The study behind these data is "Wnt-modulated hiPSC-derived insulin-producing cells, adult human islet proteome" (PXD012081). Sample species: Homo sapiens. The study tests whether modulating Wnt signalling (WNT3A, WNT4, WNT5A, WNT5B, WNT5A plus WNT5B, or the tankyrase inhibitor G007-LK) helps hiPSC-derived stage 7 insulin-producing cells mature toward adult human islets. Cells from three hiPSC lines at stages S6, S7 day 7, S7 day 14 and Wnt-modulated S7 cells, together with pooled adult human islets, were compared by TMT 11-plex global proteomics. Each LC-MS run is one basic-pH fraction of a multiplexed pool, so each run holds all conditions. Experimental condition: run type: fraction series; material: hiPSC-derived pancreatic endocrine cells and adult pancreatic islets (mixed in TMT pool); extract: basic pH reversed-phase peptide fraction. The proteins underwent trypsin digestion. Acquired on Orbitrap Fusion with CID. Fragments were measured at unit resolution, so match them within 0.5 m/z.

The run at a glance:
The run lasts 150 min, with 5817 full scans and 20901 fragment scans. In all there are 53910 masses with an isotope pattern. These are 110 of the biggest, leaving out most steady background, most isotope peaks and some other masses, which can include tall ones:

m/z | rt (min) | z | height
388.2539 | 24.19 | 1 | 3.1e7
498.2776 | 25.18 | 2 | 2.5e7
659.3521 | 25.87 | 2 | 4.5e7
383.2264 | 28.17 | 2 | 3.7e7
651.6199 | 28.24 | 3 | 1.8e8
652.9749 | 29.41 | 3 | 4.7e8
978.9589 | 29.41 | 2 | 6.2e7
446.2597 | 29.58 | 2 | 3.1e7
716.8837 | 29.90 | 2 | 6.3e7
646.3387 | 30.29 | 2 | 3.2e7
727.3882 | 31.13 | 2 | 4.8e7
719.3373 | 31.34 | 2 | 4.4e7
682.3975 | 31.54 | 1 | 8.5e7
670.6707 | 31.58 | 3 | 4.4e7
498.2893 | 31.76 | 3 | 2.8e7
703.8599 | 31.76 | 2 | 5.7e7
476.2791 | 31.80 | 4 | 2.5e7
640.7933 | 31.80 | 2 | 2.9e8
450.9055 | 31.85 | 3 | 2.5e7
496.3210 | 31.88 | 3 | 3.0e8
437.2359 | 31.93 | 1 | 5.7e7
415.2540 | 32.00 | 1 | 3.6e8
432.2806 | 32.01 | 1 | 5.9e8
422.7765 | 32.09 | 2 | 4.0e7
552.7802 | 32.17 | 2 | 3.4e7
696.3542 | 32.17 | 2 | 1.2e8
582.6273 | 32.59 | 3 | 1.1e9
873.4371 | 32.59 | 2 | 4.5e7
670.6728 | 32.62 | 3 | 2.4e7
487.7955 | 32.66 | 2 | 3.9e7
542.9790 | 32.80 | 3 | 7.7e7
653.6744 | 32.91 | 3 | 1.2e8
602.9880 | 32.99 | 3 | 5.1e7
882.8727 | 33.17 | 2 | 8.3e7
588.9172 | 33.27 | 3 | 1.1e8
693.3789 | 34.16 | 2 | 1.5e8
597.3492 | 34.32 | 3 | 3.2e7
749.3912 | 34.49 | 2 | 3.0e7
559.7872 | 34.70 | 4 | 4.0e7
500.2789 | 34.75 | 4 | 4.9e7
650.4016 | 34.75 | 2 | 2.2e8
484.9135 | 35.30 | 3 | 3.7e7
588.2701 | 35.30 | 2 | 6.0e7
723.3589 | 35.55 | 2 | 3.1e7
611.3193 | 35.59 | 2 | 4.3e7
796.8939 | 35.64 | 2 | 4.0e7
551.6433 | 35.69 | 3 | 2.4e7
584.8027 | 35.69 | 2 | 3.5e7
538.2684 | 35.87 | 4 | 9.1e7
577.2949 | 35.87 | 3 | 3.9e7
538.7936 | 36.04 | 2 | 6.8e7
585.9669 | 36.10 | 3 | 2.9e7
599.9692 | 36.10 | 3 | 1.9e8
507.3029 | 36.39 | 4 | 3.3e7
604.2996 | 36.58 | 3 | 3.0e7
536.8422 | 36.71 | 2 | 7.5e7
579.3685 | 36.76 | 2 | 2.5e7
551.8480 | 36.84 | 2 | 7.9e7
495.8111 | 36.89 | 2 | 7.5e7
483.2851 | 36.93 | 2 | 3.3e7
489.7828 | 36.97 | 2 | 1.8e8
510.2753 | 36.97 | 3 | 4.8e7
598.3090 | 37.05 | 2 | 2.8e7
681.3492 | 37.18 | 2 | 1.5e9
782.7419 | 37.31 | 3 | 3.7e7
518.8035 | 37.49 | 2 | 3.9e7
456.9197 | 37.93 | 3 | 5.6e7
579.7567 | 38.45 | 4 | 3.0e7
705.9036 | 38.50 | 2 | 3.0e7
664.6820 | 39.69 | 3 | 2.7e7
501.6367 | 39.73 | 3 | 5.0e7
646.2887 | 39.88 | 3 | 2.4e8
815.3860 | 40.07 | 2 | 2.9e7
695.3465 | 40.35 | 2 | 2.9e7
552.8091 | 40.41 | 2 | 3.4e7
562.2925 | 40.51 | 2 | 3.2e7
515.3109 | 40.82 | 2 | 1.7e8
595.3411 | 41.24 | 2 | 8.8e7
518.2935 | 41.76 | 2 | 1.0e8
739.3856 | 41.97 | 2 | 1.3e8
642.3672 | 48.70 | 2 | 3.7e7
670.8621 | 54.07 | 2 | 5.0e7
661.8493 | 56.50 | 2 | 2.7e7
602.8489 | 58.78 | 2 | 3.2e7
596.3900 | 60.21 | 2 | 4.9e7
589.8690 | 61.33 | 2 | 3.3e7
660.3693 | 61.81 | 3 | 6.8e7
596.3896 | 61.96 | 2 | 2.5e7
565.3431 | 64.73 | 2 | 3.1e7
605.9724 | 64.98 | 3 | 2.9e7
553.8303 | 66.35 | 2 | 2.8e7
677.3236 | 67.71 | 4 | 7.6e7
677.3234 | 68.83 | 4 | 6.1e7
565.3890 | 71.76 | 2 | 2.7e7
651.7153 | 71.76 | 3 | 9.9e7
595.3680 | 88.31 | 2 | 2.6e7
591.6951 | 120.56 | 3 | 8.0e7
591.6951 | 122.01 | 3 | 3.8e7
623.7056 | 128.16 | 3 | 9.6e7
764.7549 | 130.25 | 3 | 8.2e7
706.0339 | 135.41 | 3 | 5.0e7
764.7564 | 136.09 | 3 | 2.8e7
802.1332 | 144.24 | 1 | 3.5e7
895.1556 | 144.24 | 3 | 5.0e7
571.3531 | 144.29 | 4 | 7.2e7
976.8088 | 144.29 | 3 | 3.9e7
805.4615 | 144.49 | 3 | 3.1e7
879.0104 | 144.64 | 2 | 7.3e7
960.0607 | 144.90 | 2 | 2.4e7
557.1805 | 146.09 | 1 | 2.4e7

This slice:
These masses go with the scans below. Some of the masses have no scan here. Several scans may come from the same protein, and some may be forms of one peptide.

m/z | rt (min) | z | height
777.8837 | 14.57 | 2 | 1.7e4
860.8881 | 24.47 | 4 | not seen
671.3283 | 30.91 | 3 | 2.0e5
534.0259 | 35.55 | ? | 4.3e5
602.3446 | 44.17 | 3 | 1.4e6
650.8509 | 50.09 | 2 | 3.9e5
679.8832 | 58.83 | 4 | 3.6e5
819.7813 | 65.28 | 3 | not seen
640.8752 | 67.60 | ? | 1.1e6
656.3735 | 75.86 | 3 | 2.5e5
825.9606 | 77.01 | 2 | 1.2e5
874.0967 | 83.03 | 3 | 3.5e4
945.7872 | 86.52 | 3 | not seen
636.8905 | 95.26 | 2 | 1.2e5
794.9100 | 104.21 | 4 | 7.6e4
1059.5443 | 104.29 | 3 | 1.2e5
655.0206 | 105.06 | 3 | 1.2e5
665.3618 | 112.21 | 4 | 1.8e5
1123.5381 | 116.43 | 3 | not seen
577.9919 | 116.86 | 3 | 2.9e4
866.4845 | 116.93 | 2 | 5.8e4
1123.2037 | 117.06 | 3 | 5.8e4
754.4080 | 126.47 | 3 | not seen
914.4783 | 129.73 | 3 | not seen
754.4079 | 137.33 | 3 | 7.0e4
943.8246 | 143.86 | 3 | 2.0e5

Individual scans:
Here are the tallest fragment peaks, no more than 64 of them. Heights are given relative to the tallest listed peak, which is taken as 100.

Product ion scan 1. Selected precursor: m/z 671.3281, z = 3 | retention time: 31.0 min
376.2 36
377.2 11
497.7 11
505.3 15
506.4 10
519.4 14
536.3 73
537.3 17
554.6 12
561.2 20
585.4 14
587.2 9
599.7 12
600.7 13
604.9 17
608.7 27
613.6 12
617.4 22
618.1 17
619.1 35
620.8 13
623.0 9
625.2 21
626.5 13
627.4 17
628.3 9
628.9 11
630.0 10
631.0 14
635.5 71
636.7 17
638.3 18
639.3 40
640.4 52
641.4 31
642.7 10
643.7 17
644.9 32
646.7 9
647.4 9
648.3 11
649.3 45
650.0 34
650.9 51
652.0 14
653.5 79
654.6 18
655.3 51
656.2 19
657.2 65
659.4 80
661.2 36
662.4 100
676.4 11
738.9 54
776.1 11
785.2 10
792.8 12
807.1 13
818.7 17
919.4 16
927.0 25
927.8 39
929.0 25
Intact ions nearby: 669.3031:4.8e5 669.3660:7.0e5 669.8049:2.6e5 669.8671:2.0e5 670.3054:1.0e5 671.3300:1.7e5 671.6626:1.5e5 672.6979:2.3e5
Hits:
  [TMT6plex]-AQGTDN[Deamidated]SDQSEIC[Carbamidomethyl]K[TMT6plex] - 0.35
  [TMT6plex]-AQGTDNSDQ[Deamidated]SEIC[Carbamidomethyl]K[TMT6plex] - 0.25
  [TMT6plex]-AQ[Deamidated]GTDNSDQSEIC[Carbamidomethyl]K[TMT6plex] - 0.15
What each peak is (first sequence): 536.3 is y2, 738.9 is b12²⁺, 649.3 is y3, 376.2 is y1, 537.3 is y2 13C, 377.2 is y1 13C, 587.2 is b4

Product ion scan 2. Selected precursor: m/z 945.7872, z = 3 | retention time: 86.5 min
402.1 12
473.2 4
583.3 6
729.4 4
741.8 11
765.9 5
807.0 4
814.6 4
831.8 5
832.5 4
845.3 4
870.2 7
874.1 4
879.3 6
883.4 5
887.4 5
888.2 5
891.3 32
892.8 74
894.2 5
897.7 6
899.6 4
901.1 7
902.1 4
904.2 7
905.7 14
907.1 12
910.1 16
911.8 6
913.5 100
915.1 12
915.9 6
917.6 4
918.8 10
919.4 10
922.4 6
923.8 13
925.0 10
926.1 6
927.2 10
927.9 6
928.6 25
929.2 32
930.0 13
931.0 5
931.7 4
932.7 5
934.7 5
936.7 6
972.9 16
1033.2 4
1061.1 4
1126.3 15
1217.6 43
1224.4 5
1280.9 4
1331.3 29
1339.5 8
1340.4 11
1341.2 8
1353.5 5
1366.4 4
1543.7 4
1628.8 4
Hits:
  [TMT6plex]-GN[Deamidated]NNVMSNYEAYK[TMT6plex]PSTGAMGDR - 0.55
What each peak is: 1217.6 is y20²⁺, 891.3 is y9, 1331.3 is b21²⁺, 972.9 is b13²⁺, 402.1 is b2, 741.8 is y12²⁺, 919.4 is a7, 1353.5 is b10, 1224.4 is b9, 729.4 is b5

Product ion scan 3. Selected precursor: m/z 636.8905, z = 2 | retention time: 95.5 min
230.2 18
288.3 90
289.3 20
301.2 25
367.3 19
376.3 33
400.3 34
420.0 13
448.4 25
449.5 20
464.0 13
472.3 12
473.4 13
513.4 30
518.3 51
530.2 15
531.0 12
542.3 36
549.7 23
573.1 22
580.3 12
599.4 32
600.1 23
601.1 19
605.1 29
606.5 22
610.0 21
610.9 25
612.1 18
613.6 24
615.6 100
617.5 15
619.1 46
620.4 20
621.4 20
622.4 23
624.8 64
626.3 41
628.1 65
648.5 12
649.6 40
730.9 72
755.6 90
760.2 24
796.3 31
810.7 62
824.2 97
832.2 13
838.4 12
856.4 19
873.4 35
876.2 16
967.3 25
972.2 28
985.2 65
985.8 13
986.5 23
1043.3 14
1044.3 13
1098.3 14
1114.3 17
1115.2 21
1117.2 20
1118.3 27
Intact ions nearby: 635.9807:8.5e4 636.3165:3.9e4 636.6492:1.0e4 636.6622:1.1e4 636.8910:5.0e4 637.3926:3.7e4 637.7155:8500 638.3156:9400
Hits:
  [TMT6plex]-AVILETELR - 0.99
What each peak is: 755.6 is b5, 288.3 is y2, 628.1 is p-H2O²⁺, 518.3 is y4, 873.4 is y7, 400.3 is b2, 513.4 is b3, 301.2 is b1, 760.2 is y6, 856.4 is b6 or y7-NH3

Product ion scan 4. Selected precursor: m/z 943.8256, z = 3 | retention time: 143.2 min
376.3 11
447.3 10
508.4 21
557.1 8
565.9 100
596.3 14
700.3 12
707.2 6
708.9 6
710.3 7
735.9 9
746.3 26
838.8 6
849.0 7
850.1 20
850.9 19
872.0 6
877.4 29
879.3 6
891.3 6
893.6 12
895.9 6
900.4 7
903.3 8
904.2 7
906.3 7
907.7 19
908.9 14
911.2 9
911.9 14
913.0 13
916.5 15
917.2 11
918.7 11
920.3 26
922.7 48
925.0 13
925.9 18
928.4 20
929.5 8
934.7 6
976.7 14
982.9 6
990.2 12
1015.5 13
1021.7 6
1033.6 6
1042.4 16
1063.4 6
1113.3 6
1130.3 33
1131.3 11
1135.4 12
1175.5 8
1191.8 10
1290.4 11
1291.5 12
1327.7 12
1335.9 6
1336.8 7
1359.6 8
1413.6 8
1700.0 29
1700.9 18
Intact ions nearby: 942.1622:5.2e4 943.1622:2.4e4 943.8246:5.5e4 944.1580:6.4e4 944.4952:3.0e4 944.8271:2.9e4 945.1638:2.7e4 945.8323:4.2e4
Hits:
  [TMT6plex]-VREATNDDPWGPSGQLMGEIAK[TMT6plex] - 0.99
What each peak is: 565.9 is b8²⁺, 1130.3 is b8, 1700.0 is y14, 877.4 is y6, 746.3 is y5, 920.3 is b15²⁺, 508.4 is b7²⁺, 907.7 is y15²⁺, 1700.9 is y14 13C, 1042.4 is b17²⁺, 596.3 is b3-H2O, 911.9 is b15-NH3²⁺ or b15-H2O²⁺, 1015.5 is b7, 1135.4 is b19²⁺, 376.3 is y1, 1131.3 is b8 13C, 447.3 is y2, 735.9 is b11²⁺, 1413.6 is b10, 1175.5 is y9, 1359.6 is y11, 900.4 is b6, 1033.6 is b17-H2O²⁺, 1113.3 is b8-NH3, 707.2 is b10²⁺, 708.9 is y12²⁺

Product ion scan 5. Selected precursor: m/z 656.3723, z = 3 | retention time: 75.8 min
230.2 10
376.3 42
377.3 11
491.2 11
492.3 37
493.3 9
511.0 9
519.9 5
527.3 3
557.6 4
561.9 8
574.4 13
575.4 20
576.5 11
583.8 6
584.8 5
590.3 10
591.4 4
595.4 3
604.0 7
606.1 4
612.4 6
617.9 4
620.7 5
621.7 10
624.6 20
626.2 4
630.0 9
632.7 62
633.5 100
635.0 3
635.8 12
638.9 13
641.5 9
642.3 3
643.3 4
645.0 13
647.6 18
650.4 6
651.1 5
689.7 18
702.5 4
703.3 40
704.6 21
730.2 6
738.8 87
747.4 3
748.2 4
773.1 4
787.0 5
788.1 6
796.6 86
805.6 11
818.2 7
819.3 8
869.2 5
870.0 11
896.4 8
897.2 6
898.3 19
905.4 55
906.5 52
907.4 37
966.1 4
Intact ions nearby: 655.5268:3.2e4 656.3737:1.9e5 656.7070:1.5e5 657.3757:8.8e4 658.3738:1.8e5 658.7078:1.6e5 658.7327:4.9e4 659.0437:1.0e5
Hits:
  [TMT6plex]-FDGK[TMT6plex]NEDLVDK[TMT6plex] - 0.99
What each peak is: 738.8 is y9²⁺ or b9²⁺, 796.6 is b10²⁺, 632.7 is b7²⁺, 376.3 is y1, 703.3 is y4, 492.3 is b2, 575.4 is b6²⁺, 689.7 is b8²⁺, 491.2 is y2, 590.3 is y3, 493.3 is b2 13C, 511.0 is b5²⁺, 591.4 is y3 13C

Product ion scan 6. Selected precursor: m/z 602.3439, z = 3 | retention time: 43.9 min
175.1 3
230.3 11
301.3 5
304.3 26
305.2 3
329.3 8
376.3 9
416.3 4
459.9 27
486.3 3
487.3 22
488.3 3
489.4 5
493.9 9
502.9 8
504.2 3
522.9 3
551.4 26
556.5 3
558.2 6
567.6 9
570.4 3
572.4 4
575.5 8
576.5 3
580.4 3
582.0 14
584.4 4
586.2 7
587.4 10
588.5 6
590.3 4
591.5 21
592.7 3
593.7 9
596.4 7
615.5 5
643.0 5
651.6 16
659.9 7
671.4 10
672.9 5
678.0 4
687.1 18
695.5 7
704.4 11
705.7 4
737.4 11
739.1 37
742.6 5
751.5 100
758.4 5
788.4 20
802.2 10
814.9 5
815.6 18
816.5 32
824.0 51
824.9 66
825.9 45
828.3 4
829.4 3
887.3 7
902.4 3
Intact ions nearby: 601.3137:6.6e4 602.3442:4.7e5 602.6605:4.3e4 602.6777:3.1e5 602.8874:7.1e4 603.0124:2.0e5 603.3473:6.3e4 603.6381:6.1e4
Hits:
  [TMT6plex]-VSAIASEGK[TMT6plex]AEER - 0.99
What each peak is: 751.5 is b11²⁺, 739.1 is y12²⁺, 459.9 is y6²⁺, 304.3 is y2, 487.3 is b3, 687.1 is b10²⁺, 651.6 is b9²⁺, 671.4 is b5, 567.6 is y8²⁺, 329.3 is b1, 695.5 is y11²⁺, 659.9 is y10²⁺, 758.4 is b6, 416.3 is b2, 175.1 is y1, 488.3 is b3 13C, 504.2 is y4

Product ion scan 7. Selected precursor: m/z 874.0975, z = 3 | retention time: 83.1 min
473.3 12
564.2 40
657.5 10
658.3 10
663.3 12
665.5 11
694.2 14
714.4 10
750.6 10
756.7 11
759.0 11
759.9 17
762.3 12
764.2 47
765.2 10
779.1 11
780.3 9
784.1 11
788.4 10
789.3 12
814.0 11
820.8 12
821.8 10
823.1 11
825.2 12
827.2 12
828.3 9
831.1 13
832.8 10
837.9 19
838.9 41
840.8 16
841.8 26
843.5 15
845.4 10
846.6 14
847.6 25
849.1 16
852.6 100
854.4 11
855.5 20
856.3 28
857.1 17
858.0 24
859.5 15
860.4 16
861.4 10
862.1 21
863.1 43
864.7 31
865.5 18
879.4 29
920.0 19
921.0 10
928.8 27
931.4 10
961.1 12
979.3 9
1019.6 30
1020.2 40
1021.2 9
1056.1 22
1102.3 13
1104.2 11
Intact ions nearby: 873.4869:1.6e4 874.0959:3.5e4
Hits:
  [TMT6plex]-TSETNTPQGNQEQLVTVMEER - 0.90
What each peak is: 764.2 is y6, 863.1 is y7 or b6, 564.2 is y4, 879.4 is y15²⁺ or b14²⁺, 928.8 is b15²⁺, 694.2 is b11²⁺, 762.3 is b5, 663.3 is y5, 1104.2 is y9, 765.2 is y6 13C, 979.3 is b16²⁺

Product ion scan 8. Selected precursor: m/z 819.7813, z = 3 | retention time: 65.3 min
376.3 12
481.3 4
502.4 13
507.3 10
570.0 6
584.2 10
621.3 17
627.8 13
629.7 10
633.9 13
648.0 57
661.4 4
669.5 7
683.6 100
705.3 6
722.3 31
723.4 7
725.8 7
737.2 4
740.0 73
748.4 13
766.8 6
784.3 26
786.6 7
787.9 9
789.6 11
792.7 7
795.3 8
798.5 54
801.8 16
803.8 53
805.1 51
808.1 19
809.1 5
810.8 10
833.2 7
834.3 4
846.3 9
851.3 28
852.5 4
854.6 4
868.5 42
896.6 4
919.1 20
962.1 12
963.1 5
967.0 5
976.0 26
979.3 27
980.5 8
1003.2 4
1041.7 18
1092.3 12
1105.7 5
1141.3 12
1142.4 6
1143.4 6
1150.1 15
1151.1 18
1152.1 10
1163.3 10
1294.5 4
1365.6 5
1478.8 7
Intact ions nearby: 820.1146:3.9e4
Hits:
  [TMT6plex]-GK[TMT6plex]ETEYQALQETNMK[TMT6plex] - 0.99
What each peak is: 683.6 is b8²⁺, 740.0 is b9²⁺, 648.0 is b7²⁺, 803.8 is b10²⁺, 868.5 is b11²⁺, 722.3 is y4, 851.3 is y5, 979.3 is y6, 976.0 is b13²⁺, 919.1 is b12²⁺, 1041.7 is b14²⁺, 621.3 is y3, 502.4 is b5²⁺, 376.3 is y1, 1092.3 is y7, 584.2 is b6²⁺, 507.3 is y2, 723.4 is y4 13C, 1478.8 is b9, 705.3 is y4-NH3, 967.0 is b13-H2O²⁺, 1365.6 is b8, 1294.5 is b7

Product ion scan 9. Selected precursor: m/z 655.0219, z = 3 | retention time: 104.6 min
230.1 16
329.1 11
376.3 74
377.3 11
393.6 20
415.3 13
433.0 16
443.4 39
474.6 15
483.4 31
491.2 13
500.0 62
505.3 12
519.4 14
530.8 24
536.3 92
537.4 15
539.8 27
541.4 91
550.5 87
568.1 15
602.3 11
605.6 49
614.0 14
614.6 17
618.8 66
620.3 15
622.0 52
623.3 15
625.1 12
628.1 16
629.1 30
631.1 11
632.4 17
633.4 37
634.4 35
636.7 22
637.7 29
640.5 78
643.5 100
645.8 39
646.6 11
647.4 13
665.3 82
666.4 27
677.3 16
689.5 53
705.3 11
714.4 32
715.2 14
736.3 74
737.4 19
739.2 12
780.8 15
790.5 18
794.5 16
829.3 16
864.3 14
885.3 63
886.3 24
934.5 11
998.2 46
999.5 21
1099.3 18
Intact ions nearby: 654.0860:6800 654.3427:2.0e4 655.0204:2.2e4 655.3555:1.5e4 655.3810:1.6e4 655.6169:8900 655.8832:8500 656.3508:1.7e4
Hits:
  [TMT6plex]-C[Carbamidomethyl]LDAPVLTQAEC[Carbamidomethyl]K[TMT6plex] - 0.90
What each peak is: 536.3 is y2, 541.4 is b8-H2O²⁺, 550.5 is b8²⁺, 665.3 is y3, 736.3 is y4, 376.3 is y1, 885.3 is b6, 500.0 is b7²⁺, 689.5 is b4, 605.6 is b9-H2O²⁺, 443.4 is b6²⁺, 714.4 is b11²⁺, 483.4 is y6²⁺, 637.7 is y9²⁺, 539.8 is y7²⁺, 666.4 is y3 13C, 886.3 is b6 13C, 737.4 is y4 13C, 614.6 is b9²⁺, 794.5 is b12²⁺, 537.4 is y2 13C, 864.3 is y5, 647.4 is y3-H2O, 377.3 is y1 13C, 705.3 is b11-H2O²⁺

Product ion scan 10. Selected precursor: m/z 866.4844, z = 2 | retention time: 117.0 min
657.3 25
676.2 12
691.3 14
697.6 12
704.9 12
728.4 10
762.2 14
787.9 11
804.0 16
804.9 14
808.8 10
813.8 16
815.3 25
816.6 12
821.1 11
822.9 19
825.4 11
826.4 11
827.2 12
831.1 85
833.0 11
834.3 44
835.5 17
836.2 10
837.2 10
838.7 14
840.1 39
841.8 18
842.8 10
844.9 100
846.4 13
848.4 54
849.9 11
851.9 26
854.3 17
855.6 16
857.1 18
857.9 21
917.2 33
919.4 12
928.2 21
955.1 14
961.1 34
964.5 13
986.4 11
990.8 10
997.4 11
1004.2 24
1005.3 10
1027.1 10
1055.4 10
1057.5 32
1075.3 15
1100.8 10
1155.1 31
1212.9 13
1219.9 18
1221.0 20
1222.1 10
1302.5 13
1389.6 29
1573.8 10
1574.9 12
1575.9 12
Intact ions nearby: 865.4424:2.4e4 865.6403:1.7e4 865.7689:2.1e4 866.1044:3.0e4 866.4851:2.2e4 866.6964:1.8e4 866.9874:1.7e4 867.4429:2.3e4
Hits:
  [TMT6plex]-LSTC[Carbamidomethyl]LLSAPSGIQR - 0.99
What each peak is: 917.2 is b6, 1057.5 is b8-H2O, 1389.6 is y13, 815.3 is y8, 657.3 is y6, 1004.2 is b7, 928.2 is y9, 1075.3 is b8, 691.3 is b4, 1302.5 is y12, 986.4 is b7-H2O, 728.4 is y7, 1005.3 is b7 13C

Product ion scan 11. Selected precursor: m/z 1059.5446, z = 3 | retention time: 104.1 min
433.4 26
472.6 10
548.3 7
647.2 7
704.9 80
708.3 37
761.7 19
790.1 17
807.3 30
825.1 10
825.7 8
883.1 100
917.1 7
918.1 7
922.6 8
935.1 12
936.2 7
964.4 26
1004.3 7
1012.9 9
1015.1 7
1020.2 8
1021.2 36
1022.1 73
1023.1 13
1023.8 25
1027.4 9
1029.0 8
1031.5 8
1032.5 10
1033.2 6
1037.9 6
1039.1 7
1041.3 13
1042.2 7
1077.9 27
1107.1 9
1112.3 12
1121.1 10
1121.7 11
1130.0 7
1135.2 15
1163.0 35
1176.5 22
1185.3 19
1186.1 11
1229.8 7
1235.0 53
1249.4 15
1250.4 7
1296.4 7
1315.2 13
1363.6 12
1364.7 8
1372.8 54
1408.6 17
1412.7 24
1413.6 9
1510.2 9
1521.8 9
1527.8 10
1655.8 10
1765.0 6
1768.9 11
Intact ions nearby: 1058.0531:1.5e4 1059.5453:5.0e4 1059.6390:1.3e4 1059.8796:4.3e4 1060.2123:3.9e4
Hits:
  [TMT6plex]-AK[TMT6plex]TGGAYGEDLGADYNLSQVC[Carbamidomethyl]DGK[TMT6plex] - 0.99
What each peak is: 883.1 is b14²⁺, 704.9 is b10²⁺, 1372.8 is b22²⁺, 1235.0 is b20²⁺, 708.3 is y4, 1021.2 is b16²⁺, 807.3 is y5, 1077.9 is b17²⁺, 433.4 is y2, 964.4 is b15²⁺, 1412.7 is y10, 1176.5 is b19-H2O²⁺, 761.7 is b11²⁺, 1408.6 is b10, 790.1 is b12²⁺, 1249.4 is y9, 1315.2 is b21²⁺, 1363.6 is b22-H2O²⁺, 1112.3 is b18-H2O²⁺, 935.1 is y6, 1121.7 is b18²⁺, 1768.9 is y14, 1527.8 is y11, 1655.8 is y13, 472.6 is b6²⁺, 1521.8 is b11, 1413.6 is y10 13C, 1012.9 is b16-NH3²⁺ or b16-H2O²⁺, 825.7 is b13²⁺, 936.2 is y6 13C, 1004.3 is y7-H2O, 548.3 is y3, 1250.4 is y9 13C, 647.2 is b9²⁺, 1765.0 is b14

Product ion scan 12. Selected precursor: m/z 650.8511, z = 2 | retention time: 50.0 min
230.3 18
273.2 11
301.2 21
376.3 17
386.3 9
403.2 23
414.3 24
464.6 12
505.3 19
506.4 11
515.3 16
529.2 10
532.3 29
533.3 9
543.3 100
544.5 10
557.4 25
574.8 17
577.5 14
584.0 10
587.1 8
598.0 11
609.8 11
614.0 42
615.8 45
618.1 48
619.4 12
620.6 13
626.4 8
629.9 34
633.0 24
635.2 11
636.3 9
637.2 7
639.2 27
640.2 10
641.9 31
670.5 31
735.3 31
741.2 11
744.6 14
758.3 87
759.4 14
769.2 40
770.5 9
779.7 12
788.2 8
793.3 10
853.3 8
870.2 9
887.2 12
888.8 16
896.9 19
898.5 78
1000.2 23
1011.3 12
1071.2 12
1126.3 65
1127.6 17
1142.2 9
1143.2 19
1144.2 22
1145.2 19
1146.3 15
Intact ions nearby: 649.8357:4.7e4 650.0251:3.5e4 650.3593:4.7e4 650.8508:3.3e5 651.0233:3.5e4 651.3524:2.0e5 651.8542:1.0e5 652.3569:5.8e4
Hits:
  [TMT6plex]-ALEPEELDR - 0.99
What each peak is: 543.3 is b3, 758.3 is y6, 898.5 is b6, 641.9 is p-H2O²⁺, 532.3 is y4, 414.3 is b2, 403.2 is y3, 301.2 is b1, 515.3 is a3 or y4-NH3, 759.4 is y6 13C, 273.2 is a1, 386.3 is a2, 533.3 is y4 13C

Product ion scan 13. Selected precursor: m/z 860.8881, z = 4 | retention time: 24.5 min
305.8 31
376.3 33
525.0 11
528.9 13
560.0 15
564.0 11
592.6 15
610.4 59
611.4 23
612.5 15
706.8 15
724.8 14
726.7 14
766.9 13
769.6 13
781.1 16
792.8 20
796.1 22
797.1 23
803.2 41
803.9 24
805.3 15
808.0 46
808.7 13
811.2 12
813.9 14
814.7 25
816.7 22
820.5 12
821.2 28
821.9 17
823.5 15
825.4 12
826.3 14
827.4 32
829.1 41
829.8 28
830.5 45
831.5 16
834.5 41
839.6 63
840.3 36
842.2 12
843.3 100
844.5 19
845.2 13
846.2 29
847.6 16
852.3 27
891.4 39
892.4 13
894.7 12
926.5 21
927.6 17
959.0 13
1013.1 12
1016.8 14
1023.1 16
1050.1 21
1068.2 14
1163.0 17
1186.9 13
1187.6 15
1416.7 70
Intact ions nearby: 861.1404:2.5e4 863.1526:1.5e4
Hits:
  [TMT6plex]-TDNAGDQHGGGGGGGGGAGAAGGGGGGENYDDPHK[TMT6plex] picked at isotope +1 - 0.25
  [TMT6plex]-TDNAGDQ[Deamidated]HGGGGGGGGGAGAAGGGGGGENYDDPHK[TMT6plex] - 0.15
  [TMT6plex]-TDN[Deamidated]AGDQHGGGGGGGGGAGAAGGGGGGENYDDPHK[TMT6plex] - 0.10
What each peak is (first sequence): 610.4 is y3, 830.5 is y15²⁺, 803.2 is b6, 840.3 is y5, 376.3 is y1, 305.8 is y3²⁺, 611.4 is y3 13C, 926.5 is b21²⁺, 1068.2 is b8, 1186.9 is y27²⁺, 894.7 is y17²⁺

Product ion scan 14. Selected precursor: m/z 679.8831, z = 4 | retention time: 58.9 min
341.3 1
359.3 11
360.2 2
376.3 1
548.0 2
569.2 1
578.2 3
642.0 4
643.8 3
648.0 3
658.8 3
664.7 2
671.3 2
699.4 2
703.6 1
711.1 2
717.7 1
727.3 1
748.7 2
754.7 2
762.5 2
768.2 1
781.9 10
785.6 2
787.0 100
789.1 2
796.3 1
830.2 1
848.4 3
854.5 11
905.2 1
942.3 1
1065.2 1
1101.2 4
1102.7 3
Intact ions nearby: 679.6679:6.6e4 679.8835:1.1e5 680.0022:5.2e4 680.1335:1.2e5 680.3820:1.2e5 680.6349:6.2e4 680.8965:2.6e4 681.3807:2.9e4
Hits:
  [TMT6plex]-GASSAGEASEK[TMT6plex]EPLK[TMT6plex]LDPSR - 0.90
What each peak is: 787.0 is b17³⁺, 359.3 is y3, 781.9 is b12²⁺, 578.2 is y8²⁺, 848.4 is b19³⁺, 360.2 is y3 13C

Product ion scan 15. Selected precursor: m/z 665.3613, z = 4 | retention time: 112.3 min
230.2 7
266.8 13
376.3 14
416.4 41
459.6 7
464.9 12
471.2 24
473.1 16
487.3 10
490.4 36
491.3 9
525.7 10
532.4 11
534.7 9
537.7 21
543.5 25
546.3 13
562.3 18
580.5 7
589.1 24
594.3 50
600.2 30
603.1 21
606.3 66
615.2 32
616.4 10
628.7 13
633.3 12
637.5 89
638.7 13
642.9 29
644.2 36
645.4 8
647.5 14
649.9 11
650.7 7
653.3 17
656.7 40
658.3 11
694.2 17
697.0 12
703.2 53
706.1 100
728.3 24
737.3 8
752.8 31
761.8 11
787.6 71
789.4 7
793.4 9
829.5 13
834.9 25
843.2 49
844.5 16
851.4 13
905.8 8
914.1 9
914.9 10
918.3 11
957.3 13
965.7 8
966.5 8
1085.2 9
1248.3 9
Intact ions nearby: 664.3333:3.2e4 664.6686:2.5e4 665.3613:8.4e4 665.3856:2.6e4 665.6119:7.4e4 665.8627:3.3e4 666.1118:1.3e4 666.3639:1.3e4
Hits:
  [TMT6plex]-QEQIDNQYHSLLELGEK[TMT6plex]R - 0.99
What each peak is: 706.1 is y10²⁺, 637.5 is y9²⁺, 787.6 is y11²⁺, 606.3 is y13³⁺, 843.2 is b5, 416.4 is y5²⁺, 644.2 is y14³⁺ or y3-NH3, 615.2 is b3, 728.3 is b4, 266.8 is y2²⁺, 957.3 is b6, 851.4 is y12²⁺, 532.4 is y2, 487.3 is b2, 914.9 is b13²⁺, 1085.2 is b7, 793.4 is b11²⁺, 1248.3 is b8, 737.3 is b10²⁺, 966.5 is y14²⁺

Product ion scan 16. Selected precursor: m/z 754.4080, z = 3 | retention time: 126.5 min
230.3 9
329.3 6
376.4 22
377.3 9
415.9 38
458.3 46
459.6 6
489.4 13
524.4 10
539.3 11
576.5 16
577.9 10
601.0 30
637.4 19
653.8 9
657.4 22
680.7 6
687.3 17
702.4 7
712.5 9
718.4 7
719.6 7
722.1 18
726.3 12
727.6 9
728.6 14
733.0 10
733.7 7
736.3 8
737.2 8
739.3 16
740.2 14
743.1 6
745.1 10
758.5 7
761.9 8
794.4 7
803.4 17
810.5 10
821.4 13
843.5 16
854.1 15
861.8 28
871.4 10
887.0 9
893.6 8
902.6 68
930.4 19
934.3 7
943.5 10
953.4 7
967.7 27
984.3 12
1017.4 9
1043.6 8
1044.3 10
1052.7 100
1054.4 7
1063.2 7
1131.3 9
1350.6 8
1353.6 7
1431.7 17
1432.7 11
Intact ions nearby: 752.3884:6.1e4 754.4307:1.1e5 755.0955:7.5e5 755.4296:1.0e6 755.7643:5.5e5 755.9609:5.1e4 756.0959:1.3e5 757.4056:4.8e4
Hits:
  [TMT6plex]-IDTRN[Deamidated]ELESYAYSLK[TMT6plex] - 0.95
What each peak is: 902.6 is y13²⁺, 458.3 is b2, 415.9 is b5²⁺, 376.4 is y1, 1431.7 is y10, 576.5 is y3, 739.3 is y4, 489.4 is y2, 726.3 is b10²⁺, 1432.7 is y10 13C, 943.5 is b14²⁺, 810.5 is y5, 887.0 is b13²⁺, 761.9 is b11²⁺, 1043.6 is y7-NH3, 893.6 is y13-H2O²⁺

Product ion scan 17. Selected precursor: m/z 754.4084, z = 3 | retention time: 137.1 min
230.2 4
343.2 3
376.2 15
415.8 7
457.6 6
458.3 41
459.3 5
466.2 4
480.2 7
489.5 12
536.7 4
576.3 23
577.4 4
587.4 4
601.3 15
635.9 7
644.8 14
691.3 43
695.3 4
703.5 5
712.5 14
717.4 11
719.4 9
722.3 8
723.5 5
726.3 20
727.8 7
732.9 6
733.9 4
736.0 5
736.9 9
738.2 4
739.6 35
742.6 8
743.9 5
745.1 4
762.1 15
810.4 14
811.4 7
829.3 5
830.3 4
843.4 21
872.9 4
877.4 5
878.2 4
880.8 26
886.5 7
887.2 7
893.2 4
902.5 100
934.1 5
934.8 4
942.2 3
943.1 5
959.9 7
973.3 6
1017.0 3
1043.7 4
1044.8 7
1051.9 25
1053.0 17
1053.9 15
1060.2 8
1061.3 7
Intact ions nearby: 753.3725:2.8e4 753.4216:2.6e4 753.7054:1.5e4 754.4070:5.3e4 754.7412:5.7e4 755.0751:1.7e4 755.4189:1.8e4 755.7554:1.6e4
Same precursor as scan 16, but 11 min later. Recurring here: that scan's b10²⁺, b11²⁺, y1, y2, y3, y4, y5 and y13²⁺.
Hits:
  [TMT6plex]-IDTRN[Deamidated]ELESYAYSLK[TMT6plex] - 0.95
What each peak is: 902.5 is y13²⁺, 458.3 is b2, 739.6 is y4, 576.3 is y3, 726.3 is b10²⁺, 762.1 is b11²⁺, 376.2 is y1, 601.3 is b8²⁺, 644.8 is b9²⁺, 810.4 is y5, 489.5 is y2, 717.4 is b10-H2O²⁺, 959.9 is y14²⁺, 811.4 is y5 13C, 459.3 is b2 13C, 577.4 is y3 13C, 536.7 is b7²⁺, 343.2 is b1

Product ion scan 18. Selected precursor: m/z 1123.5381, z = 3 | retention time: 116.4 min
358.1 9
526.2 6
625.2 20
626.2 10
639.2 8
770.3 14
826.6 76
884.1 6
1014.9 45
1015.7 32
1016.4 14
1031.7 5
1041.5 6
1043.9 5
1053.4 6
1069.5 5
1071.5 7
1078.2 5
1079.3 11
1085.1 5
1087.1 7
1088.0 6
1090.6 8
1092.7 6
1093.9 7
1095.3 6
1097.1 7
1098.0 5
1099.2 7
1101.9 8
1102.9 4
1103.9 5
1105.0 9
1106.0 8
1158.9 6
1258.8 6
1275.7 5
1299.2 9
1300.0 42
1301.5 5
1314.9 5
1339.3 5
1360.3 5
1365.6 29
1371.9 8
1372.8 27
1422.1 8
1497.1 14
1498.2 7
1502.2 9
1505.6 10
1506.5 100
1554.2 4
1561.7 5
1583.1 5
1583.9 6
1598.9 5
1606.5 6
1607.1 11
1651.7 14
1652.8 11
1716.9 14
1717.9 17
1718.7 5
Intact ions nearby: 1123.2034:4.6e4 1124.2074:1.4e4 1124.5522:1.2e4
Hits:
  [TMT6plex]-QPAIMPGQ[Deamidated]SYGLEDGSC[Carbamidomethyl]SYK[TMT6plex]DFSESR - 0.60
  [TMT6plex]-QPAIMPGQSYGLEDGSC[Carbamidomethyl]SYK[TMT6plex]DFSESR picked at isotope +1 - 0.20
What each peak is (first sequence): 1506.5 is y25²⁺, 826.6 is y12²⁺, 1300.0 is y21²⁺, 1365.6 is y22²⁺, 1372.8 is b21²⁺, 625.2 is y5, 1717.9 is b14, 770.3 is b5, 1497.1 is y25-H2O²⁺, 1651.7 is y12, 1079.3 is y7-H2O, 1652.8 is y12 13C, 626.2 is y5 13C, 358.1 is b1, 639.2 is b4, 1422.1 is y23²⁺, 1053.4 is b8, 526.2 is b3, 1718.7 is b14 13C, 1554.2 is b24²⁺

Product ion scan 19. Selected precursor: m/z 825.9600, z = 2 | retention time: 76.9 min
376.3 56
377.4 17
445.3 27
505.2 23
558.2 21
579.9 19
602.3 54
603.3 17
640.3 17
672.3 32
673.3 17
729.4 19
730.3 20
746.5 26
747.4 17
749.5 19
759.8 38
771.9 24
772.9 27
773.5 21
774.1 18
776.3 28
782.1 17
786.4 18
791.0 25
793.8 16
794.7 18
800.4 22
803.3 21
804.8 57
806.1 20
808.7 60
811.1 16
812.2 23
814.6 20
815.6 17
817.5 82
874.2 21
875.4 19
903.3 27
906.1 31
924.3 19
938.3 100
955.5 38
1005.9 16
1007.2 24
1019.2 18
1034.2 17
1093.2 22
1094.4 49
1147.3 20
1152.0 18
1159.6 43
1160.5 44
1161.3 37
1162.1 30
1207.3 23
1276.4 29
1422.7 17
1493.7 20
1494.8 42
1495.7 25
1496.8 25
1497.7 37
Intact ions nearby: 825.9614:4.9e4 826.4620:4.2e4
Hits:
  [TMT6plex]-SQISMEQLEK[TMT6plex] - 0.99
What each peak is: 376.3 is y1, 776.3 is b5, 445.3 is b2, 746.5 is y4, 505.2 is y2, 558.2 is b3, 729.4 is y4-NH3, 377.4 is y1 13C

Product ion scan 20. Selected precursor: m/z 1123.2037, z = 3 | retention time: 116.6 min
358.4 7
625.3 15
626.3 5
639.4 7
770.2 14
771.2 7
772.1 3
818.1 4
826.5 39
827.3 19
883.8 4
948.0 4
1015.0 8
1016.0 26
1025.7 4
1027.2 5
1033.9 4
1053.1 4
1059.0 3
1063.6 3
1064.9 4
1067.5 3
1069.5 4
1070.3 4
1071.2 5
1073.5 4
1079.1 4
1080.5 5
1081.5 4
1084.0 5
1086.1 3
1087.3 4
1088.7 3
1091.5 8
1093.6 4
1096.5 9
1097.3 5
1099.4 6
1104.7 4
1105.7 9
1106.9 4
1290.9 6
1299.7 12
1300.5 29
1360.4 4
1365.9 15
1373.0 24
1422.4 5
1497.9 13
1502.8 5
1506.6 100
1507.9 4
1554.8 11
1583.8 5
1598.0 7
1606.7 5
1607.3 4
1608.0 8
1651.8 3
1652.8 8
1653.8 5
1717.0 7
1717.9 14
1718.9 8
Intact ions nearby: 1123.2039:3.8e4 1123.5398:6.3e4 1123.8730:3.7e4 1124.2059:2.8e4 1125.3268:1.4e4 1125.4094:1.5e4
Hits:
  [TMT6plex]-QPAIMPGQSYGLEDGSC[Carbamidomethyl]SYK[TMT6plex]DFSESR - 0.90
What each peak is: 826.5 is y12²⁺, 625.3 is y5, 770.2 is b5, 1299.7 is y21²⁺, 358.4 is b1, 639.4 is b4, 771.2 is b5 13C, 1717.0 is b14, 1080.5 is y7-NH3, 626.3 is y5 13C, 1583.8 is b13-H2O, 1081.5 is y7-NH3 13C, 1651.8 is y12

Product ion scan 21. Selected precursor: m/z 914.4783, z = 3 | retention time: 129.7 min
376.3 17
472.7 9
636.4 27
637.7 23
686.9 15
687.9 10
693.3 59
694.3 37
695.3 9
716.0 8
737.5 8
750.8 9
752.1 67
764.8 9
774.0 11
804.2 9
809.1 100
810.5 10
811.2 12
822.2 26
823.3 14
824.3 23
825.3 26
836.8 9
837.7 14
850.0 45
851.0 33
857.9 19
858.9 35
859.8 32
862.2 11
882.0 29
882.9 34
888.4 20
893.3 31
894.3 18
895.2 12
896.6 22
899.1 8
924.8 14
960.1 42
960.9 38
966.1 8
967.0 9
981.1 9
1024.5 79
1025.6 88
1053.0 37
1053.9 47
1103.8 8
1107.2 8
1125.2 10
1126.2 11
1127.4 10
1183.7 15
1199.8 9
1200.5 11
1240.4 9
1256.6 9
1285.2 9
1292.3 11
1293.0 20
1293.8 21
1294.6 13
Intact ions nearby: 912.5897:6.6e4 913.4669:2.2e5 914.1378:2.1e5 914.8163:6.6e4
Hits:
  [TMT6plex]-LSVSGRDENSVELTMAEGPYK[TMT6plex] picked at isotope +1 - 0.80
What each peak is: 1024.5 is y7 or b17²⁺, 752.1 is b12²⁺, 693.3 is y4, 850.0 is b14-H2O²⁺, 960.1 is b16²⁺, 1053.0 is b18²⁺, 858.9 is b14²⁺, 893.3 is y6, 636.4 is y3, 822.2 is y5, 637.7 is b10²⁺, 894.3 is y6 13C, 376.3 is y1, 823.3 is y5 13C, 924.8 is b15²⁺, 1199.8 is y20²⁺, 472.7 is b7²⁺, 1256.6 is b10-H2O, 899.1 is y14²⁺

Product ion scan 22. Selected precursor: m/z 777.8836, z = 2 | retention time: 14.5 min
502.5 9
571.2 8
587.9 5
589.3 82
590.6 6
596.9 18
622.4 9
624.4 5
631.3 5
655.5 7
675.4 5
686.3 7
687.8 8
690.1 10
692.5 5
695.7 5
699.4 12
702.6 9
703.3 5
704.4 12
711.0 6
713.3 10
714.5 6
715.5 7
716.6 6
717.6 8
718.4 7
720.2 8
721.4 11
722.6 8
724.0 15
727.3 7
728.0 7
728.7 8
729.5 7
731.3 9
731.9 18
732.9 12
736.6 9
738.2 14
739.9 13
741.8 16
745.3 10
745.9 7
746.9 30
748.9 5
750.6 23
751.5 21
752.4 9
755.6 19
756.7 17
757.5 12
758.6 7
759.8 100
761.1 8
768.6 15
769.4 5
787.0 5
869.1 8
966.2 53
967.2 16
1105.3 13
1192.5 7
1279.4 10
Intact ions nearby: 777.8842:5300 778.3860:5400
Hits:
  [TMT6plex]-QGSSPPPPQSSQE - 0.99
What each peak is: 589.3 is b4, 966.2 is y9, 967.2 is y9 13C, 768.6 is p-H2O²⁺, 1105.3 is b9, 1279.4 is b11, 571.2 is b4-H2O, 869.1 is y8, 1192.5 is b10, 686.3 is b5

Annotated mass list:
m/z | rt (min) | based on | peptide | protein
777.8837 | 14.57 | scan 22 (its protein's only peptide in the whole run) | [TMT6plex]-QGSSPPPPQSSQE | MARCHF6 (rests on one peptide)
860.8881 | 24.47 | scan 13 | [TMT6plex]-TDNAGDQHGGGGGGGGGAGAAGGGGGGENYDDPHK[TMT6plex] picked at isotope +1 (only a guess) | HNRNPL, if the peptide is right
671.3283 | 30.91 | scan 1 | [TMT6plex]-AQGTDN[Deamidated]SDQSEIC[Carbamidomethyl]K[TMT6plex] (only a guess) | TRIP11, if the peptide is right
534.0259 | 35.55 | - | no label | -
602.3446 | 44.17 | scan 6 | [TMT6plex]-VSAIASEGK[TMT6plex]AEER | NELFB
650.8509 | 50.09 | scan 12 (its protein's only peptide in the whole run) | [TMT6plex]-ALEPEELDR | NDN (rests on one peptide)
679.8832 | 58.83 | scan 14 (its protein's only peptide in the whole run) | [TMT6plex]-GASSAGEASEK[TMT6plex]EPLK[TMT6plex]LDPSR | ARVCF (rests on one peptide)
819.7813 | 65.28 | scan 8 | [TMT6plex]-GK[TMT6plex]ETEYQALQETNMK[TMT6plex] | TRIP11
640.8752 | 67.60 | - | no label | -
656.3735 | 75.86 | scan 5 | [TMT6plex]-FDGK[TMT6plex]NEDLVDK[TMT6plex] | OTULIN
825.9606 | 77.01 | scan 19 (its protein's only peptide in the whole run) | [TMT6plex]-SQISMEQLEK[TMT6plex] | CA14 (rests on one peptide)
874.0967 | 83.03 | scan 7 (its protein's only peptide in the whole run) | [TMT6plex]-TSETNTPQGNQEQLVTVMEER | NIN (rests on one peptide)
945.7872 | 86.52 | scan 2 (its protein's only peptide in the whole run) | [TMT6plex]-GN[Deamidated]NNVMSNYEAYK[TMT6plex]PSTGAMGDR (uncertain) | DDX42, if the peptide is right (rests on one peptide)
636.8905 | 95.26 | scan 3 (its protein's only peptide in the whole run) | [TMT6plex]-AVILETELR | GMEB1 (rests on one peptide)
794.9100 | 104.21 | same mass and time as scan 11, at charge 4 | [TMT6plex]-AK[TMT6plex]TGGAYGEDLGADYNLSQVC[Carbamidomethyl]DGK[TMT6plex] | FASN
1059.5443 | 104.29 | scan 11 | [TMT6plex]-AK[TMT6plex]TGGAYGEDLGADYNLSQVC[Carbamidomethyl]DGK[TMT6plex] | FASN
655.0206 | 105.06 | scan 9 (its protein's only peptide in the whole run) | [TMT6plex]-C[Carbamidomethyl]LDAPVLTQAEC[Carbamidomethyl]K[TMT6plex] | PRSS3 (rests on one peptide)
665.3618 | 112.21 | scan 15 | [TMT6plex]-QEQIDNQYHSLLELGEK[TMT6plex]R | a variant or close relative of SPTAN1
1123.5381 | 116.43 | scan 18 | [TMT6plex]-QPAIMPGQ[Deamidated]SYGLEDGSC[Carbamidomethyl]SYK[TMT6plex]DFSESR (uncertain) | HNRNPL
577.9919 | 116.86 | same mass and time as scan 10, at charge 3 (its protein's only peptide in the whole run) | [TMT6plex]-LSTC[Carbamidomethyl]LLSAPSGIQR | ARHGEF40 (rests on one peptide)
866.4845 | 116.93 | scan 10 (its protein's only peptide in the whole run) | [TMT6plex]-LSTC[Carbamidomethyl]LLSAPSGIQR | ARHGEF40 (rests on one peptide)
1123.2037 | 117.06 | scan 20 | [TMT6plex]-QPAIMPGQSYGLEDGSC[Carbamidomethyl]SYK[TMT6plex]DFSESR | HNRNPL
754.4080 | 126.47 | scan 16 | [TMT6plex]-IDTRN[Deamidated]ELESYAYSLK[TMT6plex] | HSPA5
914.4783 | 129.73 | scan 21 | [TMT6plex]-LSVSGRDENSVELTMAEGPYK[TMT6plex] picked at isotope +1 (uncertain) | GANAB, if the peptide is right
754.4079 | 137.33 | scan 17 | [TMT6plex]-IDTRN[Deamidated]ELESYAYSLK[TMT6plex] | HSPA5
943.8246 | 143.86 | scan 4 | [TMT6plex]-VREATNDDPWGPSGQLMGEIAK[TMT6plex] | CLINT1